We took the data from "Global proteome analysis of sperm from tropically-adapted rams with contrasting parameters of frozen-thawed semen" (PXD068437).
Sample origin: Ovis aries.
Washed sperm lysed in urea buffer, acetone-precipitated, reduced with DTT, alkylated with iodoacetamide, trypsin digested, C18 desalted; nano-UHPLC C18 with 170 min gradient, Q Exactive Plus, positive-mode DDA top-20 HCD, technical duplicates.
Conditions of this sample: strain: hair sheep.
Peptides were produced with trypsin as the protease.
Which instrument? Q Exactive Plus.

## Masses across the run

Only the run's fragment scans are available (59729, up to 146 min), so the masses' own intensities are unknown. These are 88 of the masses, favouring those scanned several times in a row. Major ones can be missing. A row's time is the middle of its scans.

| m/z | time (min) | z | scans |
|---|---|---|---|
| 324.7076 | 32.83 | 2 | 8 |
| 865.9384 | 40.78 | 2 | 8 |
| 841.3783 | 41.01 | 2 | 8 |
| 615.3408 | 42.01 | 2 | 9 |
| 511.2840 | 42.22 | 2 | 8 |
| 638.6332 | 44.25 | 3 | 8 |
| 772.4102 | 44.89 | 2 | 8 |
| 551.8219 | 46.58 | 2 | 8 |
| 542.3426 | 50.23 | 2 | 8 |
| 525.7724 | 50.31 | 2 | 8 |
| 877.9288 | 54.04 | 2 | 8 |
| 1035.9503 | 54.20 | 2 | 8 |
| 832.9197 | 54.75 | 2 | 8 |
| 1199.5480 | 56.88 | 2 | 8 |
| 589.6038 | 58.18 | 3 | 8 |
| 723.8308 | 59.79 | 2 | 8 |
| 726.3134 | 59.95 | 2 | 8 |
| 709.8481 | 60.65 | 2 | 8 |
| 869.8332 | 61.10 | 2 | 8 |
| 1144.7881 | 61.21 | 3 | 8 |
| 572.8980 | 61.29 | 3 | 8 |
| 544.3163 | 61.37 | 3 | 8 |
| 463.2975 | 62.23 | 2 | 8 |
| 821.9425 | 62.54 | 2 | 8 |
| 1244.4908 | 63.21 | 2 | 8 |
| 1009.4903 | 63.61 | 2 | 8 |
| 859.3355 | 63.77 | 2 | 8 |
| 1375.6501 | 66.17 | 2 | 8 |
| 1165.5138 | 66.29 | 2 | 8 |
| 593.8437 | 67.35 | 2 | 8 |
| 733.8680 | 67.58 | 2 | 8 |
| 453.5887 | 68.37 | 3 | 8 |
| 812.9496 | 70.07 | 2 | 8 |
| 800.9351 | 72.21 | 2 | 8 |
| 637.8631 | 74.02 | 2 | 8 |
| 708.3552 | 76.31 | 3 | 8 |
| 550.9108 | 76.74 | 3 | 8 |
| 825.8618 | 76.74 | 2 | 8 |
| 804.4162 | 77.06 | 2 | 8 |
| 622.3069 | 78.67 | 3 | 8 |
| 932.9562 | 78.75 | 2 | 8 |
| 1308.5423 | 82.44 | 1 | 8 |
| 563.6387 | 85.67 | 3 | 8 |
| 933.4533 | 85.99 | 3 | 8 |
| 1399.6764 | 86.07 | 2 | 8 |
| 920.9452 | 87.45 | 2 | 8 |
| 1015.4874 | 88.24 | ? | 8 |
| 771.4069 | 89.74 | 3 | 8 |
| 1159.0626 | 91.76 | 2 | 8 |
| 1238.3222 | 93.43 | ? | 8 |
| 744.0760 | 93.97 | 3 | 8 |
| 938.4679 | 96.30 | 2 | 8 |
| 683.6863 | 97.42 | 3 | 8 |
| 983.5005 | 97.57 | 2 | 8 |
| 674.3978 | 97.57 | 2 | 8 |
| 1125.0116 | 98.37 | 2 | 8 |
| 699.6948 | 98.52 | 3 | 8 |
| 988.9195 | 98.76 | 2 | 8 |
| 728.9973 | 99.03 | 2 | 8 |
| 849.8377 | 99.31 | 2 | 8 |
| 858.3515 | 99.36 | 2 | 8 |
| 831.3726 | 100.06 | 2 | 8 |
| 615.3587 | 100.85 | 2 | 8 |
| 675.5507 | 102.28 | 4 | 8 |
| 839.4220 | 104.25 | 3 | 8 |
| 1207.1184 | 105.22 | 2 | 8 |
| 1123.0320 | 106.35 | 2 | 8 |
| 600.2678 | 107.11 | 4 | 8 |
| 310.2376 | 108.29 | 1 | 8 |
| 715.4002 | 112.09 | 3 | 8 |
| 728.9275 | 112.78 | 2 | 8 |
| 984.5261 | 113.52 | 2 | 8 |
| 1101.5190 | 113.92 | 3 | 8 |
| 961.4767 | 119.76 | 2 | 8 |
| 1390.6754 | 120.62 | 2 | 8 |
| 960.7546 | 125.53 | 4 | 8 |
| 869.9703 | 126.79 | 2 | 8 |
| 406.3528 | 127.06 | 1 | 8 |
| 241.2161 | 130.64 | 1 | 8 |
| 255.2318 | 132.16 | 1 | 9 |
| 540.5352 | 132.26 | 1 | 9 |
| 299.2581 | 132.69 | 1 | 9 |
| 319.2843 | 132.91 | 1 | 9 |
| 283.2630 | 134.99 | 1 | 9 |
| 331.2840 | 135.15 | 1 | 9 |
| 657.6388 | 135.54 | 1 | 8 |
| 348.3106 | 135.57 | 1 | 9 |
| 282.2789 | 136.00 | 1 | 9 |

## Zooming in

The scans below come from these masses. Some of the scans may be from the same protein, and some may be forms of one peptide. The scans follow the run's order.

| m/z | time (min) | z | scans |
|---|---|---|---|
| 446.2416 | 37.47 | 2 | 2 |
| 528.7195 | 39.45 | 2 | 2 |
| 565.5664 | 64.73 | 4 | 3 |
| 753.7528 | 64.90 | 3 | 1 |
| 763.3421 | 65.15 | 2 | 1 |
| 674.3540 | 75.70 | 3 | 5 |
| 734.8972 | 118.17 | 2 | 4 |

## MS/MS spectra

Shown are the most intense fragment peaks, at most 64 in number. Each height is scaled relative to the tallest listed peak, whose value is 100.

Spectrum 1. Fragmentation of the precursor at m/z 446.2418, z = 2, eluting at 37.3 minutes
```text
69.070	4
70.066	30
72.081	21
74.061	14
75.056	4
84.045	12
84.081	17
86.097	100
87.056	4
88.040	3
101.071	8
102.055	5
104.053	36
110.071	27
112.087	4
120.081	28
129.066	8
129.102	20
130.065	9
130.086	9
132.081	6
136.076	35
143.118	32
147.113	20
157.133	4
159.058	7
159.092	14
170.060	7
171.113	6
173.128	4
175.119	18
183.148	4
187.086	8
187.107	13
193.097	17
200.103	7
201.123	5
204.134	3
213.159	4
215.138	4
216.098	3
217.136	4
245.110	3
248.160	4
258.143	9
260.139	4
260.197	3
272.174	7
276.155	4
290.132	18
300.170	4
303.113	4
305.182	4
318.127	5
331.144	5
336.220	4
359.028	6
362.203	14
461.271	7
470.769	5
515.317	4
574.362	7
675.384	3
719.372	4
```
Leading candidate: MWLVSQK
Confidence: 98%
Peak assignments:
mz,ion
147.113,y1
362.203,y3
461.271,y4
318.127,b2
129.102,y1-18
130.086,y1-17
258.143,y2-17
290.132,a2
72.081,immonium V
84.045,immonium Q-17
84.081,immonium K-17
86.097,immonium L/I
101.071,immonium Q
104.053,immonium M
159.092,immonium W

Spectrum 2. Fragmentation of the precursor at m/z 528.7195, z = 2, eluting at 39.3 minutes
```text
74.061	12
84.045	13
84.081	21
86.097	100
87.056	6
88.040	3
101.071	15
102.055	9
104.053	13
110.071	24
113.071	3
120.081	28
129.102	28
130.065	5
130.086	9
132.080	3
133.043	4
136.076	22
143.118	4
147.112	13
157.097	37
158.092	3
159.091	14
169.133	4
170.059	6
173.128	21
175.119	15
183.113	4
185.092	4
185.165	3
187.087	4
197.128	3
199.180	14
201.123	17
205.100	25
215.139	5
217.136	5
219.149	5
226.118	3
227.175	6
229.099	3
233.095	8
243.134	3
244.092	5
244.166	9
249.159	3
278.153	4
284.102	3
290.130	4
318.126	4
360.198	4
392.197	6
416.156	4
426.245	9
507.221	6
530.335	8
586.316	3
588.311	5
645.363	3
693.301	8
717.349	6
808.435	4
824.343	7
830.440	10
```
Leading candidate: TMMWDNMK
Confidence: 99%
Peak assignments:
mz,ion
147.112,y1
278.153,y2
392.197,y3
507.221,y4
693.301,y5
824.343,y6
233.095,b2
129.102,y1-18
130.086,y1-17
74.061,a1
205.100,a2
84.081,immonium K-17
87.056,immonium N
88.040,immonium D
104.053,immonium M
159.091,immonium W
Likely also present: IILEIDNAR/2 at m/z 528.81, with y1 175.119, b2 227.175, y3 360.198, y5 588.311, y6 717.349, y7 830.440

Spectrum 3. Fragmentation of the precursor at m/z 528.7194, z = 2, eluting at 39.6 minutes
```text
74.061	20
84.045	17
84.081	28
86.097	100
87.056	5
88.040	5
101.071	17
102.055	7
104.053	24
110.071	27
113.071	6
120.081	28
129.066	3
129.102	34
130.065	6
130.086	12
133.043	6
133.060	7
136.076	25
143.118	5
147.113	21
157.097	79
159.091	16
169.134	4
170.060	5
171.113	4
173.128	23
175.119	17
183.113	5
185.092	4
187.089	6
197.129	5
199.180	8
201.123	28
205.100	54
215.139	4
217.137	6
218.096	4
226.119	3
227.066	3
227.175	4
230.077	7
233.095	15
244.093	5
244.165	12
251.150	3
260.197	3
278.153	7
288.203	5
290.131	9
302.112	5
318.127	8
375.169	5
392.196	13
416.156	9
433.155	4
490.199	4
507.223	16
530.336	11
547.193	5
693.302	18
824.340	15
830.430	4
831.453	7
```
Same precursor as scan 2 and at about the same time. The peaks in common include that scan's b2, y1, y2, y3, y4, y5 and y6.
Leading candidate: TMMWDNMK
Confidence: 99%
Peak assignments:
mz,ion
147.113,y1
278.153,y2
392.196,y3
507.223,y4
693.302,y5
824.340,y6
233.095,b2
129.102,y1-18
130.086,y1-17
375.169,y3-17
490.199,y4-17
74.061,a1
205.100,a2
416.156,int WDN
433.155,int MWD
547.193,int MWDN
84.081,immonium K-17
87.056,immonium N
88.040,immonium D
104.053,immonium M
159.091,immonium W

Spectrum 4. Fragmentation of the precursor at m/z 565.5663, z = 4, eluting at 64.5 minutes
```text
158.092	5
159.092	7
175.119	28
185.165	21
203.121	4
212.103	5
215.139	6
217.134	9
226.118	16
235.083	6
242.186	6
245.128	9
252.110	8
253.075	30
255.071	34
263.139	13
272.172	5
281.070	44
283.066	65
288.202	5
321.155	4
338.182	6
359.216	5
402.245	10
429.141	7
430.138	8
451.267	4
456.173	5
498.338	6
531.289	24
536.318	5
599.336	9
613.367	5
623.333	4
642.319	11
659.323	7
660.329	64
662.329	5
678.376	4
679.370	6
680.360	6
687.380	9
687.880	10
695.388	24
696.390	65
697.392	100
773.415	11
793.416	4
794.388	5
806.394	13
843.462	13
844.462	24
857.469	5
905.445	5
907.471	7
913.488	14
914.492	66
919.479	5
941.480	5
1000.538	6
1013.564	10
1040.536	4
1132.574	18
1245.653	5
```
Leading candidate: LKPQLSLNDHLNILEENIR
Confidence: 99%
Peak assignments:
mz,ion
175.119,y1
288.202,y2
402.245,y3
531.289,y4
660.329,y5
773.415,y6
1000.538,y8
242.186,b2
687.380,b12(2+)
158.092,y1-17
642.319,y5-18
678.376,b12-18(2+)
687.880,b12(2+) isotope

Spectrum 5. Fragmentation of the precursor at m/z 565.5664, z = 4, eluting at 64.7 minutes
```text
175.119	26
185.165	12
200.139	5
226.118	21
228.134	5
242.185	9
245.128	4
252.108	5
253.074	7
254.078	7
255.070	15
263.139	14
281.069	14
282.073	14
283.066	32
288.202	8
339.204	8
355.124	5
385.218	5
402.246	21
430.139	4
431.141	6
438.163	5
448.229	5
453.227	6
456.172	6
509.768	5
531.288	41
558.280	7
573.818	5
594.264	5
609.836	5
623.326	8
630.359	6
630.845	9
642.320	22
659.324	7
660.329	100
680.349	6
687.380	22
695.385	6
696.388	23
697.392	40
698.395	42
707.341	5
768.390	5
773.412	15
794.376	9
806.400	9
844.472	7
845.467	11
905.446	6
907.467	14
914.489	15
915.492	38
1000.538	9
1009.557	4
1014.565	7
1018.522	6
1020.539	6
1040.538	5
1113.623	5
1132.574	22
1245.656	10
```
The same precursor as scan 4 and at about the same time. Recurring here: scan 4's b12(2+), y1, y2, y3, y4, y5, y6 and y8.
Leading candidate: LKPQLSLNDHLNILEENIR
Confidence: 99%
Peak assignments:
mz,ion
175.119,y1
288.202,y2
402.246,y3
531.288,y4
660.329,y5
773.412,y6
1000.538,y8
1113.623,y9
242.185,b2
1009.557,b9
573.818,b10(2+)
630.359,b11(2+)
687.380,b12(2+)
385.218,y3-17
642.320,y5-18
339.204,int PQL

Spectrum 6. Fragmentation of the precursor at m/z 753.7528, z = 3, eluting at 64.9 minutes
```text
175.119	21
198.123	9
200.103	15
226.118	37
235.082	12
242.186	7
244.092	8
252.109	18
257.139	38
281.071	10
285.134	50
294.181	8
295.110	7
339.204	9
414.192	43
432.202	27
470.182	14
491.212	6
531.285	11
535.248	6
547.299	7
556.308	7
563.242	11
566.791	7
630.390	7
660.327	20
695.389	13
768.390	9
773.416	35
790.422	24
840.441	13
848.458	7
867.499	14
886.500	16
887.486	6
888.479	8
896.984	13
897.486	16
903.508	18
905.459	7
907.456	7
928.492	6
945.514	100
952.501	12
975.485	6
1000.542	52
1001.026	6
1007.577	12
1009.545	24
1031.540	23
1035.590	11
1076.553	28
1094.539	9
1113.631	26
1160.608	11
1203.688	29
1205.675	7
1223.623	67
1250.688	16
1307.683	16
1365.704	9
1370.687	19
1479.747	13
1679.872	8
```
Same neutral mass as scan 5, at another charge and at about the same time. Recurring here: that scan's b2, y1, y4, y5, y6, y8 and y9.
Leading candidate: LKPQLSLNDHLNILEENIR
Confidence: 99%
Peak assignments:
mz,ion
175.119,y1
531.285,y4
660.327,y5
773.416,y6
886.500,y7
1000.542,y8
1113.631,y9
1250.688,y10
1365.704,y11
1479.747,y12
1679.872,y14
840.441,y14(2+)
896.984,y15(2+)
1009.545,y17(2+)
242.186,b2
257.139,y4-18(2+)
888.479,y15-17(2+)
952.501,y16-17(2+)
1001.026,y17-17(2+)
339.204,int PQL
897.486,y15(2+) isotope
Likely also present: HFFMPGFAPLTSR/2 at m/z 754.38, with b2 285.134, b3 432.202, b4 563.242, y8 848.458, y9 945.514, y10 1076.553, y11 1223.623, y12 1370.687

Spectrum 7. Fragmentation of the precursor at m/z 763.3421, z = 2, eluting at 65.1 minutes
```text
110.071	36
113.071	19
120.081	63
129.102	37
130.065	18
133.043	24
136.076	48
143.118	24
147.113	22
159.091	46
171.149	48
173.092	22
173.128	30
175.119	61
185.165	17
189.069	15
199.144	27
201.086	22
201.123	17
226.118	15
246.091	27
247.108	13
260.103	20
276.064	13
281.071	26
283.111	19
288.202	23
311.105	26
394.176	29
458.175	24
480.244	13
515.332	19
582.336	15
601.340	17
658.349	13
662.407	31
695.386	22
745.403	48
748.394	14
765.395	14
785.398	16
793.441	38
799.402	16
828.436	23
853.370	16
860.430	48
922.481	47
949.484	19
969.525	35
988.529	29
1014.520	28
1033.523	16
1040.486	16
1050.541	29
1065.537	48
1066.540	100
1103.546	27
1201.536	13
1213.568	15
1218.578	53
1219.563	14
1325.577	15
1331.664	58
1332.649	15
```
Leading candidate: AEDC(+57.02)QEMFNLLR
Confidence: 99%
Peak assignments:
mz,ion
175.119,y1
288.202,y2
515.332,y4
662.407,y5
793.441,y6
922.481,y7
1050.541,y8
1325.577,y10
201.086,b2
1033.523,y8-17
173.092,a2
120.081,immonium F
133.043,immonium C(cam)

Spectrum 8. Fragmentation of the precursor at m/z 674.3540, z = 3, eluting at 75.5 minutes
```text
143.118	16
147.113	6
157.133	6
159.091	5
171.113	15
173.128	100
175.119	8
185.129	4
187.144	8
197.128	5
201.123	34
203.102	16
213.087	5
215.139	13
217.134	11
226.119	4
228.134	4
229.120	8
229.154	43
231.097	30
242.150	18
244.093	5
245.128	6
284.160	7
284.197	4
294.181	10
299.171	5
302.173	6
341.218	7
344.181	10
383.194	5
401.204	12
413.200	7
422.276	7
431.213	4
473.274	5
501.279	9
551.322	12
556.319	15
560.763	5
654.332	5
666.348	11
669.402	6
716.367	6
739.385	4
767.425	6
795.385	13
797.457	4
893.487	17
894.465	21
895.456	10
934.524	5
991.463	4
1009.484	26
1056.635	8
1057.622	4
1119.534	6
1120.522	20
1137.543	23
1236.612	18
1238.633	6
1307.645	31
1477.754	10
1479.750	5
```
Leading candidate: SITEIGIAVQDVEDEKFK
Confidence: 99%
Peak assignments:
mz,ion
147.113,y1
294.181,y2
422.276,y3
551.322,y4
666.348,y5
795.385,y6
894.465,y7
1009.484,y8
1137.543,y9
1236.612,y10
1307.645,y11
654.332,y11(2+)
1477.754,y13
739.385,y13(2+)
201.123,b2
302.173,b3
431.213,b4
991.463,y8-18
1119.534,y9-18
1120.522,y9-17
560.763,y9-17(2+)
284.160,b3-18
413.200,b4-18
767.425,b8-18
173.128,a2
143.118,int IG-28
157.133,int IA-28
171.113,int IG
185.129,int IA
187.144,int IT-28
197.128,int IT-18
203.102,int TE-28
213.087,int TE-18
215.139,int IT
228.134,int VQ
229.120,int VE
231.097,int TE
242.150,int GIA
244.093,int QD
284.197,int IGI
299.171,int AVQ
341.218,int GIAV
344.181,int ITE
401.204,int TEIG

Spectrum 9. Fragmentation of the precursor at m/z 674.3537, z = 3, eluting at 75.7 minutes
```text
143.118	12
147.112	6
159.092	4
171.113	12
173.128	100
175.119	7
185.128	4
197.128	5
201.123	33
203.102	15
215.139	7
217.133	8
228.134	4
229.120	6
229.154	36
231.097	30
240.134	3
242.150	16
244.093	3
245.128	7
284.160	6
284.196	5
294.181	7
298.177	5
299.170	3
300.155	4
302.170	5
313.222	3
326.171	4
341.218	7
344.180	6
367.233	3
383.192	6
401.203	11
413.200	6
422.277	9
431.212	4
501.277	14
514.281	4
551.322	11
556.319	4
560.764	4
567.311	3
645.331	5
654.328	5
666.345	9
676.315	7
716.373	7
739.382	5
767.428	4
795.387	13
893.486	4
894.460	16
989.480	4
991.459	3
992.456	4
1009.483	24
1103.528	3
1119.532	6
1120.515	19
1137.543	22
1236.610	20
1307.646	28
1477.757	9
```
Same precursor as scan 8 and at about the same time. Shared peaks include that scan's y7, y8, y9, y10, y11, y11(2+), y13 and y13(2+).
Leading candidate: SITEIGIAVQDVEDEKFK
Confidence: 99%
Peak assignments:
mz,ion
147.112,y1
294.181,y2
422.277,y3
551.322,y4
666.345,y5
795.387,y6
894.460,y7
1009.483,y8
1137.543,y9
1236.610,y10
1307.646,y11
654.328,y11(2+)
1477.757,y13
739.382,y13(2+)
201.123,b2
302.170,b3
431.212,b4
992.456,y8-17
1119.532,y9-18
1120.515,y9-17
560.764,y9-17(2+)
284.160,b3-18
413.200,b4-18
767.428,b8-18
173.128,a2
143.118,int IG-28
171.113,int IG
185.128,int IA
197.128,int IT-18
203.102,int TE-28
215.139,int IT
228.134,int VQ
229.120,int VE
231.097,int TE
242.150,int GIA
244.093,int QD
284.196,int IGI
299.170,int AVQ
300.155,int EIG
326.171,int ITE-18
341.218,int GIAV
344.180,int ITE
401.203,int TEIG

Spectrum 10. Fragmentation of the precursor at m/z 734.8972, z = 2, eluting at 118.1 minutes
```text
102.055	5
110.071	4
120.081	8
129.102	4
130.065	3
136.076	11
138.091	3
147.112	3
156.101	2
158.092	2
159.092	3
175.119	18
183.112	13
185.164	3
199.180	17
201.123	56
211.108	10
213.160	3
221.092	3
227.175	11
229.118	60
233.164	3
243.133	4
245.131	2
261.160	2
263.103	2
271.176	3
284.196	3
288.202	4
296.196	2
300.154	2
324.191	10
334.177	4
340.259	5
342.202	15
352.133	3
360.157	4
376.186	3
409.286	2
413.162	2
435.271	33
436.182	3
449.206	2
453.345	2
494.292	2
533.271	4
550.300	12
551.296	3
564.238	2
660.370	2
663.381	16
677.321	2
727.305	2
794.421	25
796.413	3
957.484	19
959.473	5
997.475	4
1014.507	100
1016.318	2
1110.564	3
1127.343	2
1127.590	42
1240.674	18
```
Leading candidate: EVLLGYMLDFIR
Confidence: 99%
Peak assignments:
mz,ion
175.119,y1
288.202,y2
435.271,y3
550.300,y4
663.381,y5
794.421,y6
957.484,y7
1014.507,y8
1127.590,y9
1240.674,y10
229.118,b2
342.202,b3
158.092,y1-17
271.176,y2-17
533.271,y4-17
997.475,y8-17
1110.564,y9-17
211.108,b2-18
324.191,b3-18
494.292,b5-18
102.055,a1
201.123,a2
185.164,int VL-28
199.180,int LL-28
213.160,int VL
221.092,int GY
227.175,int LL
233.164,int FI-28
245.131,int ML
261.160,int FI
263.103,int DF
284.196,int LLG
334.177,int LGY
352.133,int GYM
360.157,int MLD
376.186,int LDF
120.081,immonium F
136.076,immonium Y

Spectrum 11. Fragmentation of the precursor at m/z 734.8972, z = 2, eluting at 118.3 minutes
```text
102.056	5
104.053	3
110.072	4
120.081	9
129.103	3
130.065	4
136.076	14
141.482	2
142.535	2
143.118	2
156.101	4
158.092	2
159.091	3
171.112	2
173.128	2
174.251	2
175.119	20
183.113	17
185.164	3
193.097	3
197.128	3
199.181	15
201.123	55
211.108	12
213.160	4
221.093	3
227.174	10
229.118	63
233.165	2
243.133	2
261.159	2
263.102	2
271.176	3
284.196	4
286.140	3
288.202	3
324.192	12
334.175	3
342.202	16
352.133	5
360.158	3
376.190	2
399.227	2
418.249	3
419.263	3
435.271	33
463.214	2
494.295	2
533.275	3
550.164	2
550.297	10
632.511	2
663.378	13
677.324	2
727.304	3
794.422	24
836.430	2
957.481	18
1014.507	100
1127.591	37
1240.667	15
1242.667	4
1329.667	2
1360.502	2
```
The same precursor as scan 10 and at about the same time. The peaks in common include scan 10's y3, y4, y5, y6, y7, y8, y9 and y10.
Leading candidate: EVLLGYMLDFIR
Confidence: 99%
Peak assignments:
mz,ion
175.119,y1
288.202,y2
435.271,y3
550.297,y4
663.378,y5
794.422,y6
957.481,y7
1014.507,y8
1127.591,y9
1240.667,y10
229.118,b2
342.202,b3
158.092,y1-17
271.176,y2-17
418.249,y3-17
533.275,y4-17
211.108,b2-18
324.192,b3-18
494.295,b5-18
102.056,a1
201.123,a2
143.118,int LG-28
171.112,int LG
185.164,int VL-28
193.097,int GY-28
199.181,int LL-28
213.160,int VL
221.093,int GY
227.174,int LL
233.165,int FI-28
261.159,int FI
263.102,int DF
284.196,int LLG
334.175,int LGY
352.133,int GYM
360.158,int MLD
104.053,immonium M
120.081,immonium F
136.076,immonium Y

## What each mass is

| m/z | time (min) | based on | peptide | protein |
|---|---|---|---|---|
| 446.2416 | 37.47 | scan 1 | MWLVSQK | MROH2B |
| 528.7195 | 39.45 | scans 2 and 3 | TMMWDNMK | MROH2B |
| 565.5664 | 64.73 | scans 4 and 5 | LKPQLSLNDHLNILEENIR | MROH2B |
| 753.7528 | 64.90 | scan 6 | LKPQLSLNDHLNILEENIR | MROH2B |
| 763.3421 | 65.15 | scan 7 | AEDC(+57.02)QEMFNLLR | MROH2B |
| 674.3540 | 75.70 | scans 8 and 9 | SITEIGIAVQDVEDEKFK | MROH2B |
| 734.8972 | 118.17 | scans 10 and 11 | EVLLGYMLDFIR | MROH2B |

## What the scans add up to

- Scans 1, 2, 3, 4, 5, 6, 7, 8, 9, 10 and 11: 6 peptides of Maestro heat like repeat family member 2B (MROH2B, A0AC11B5U8). These scans cover residues 758-775, 780-791, 816-834 and 875-901 of its 1586 residues.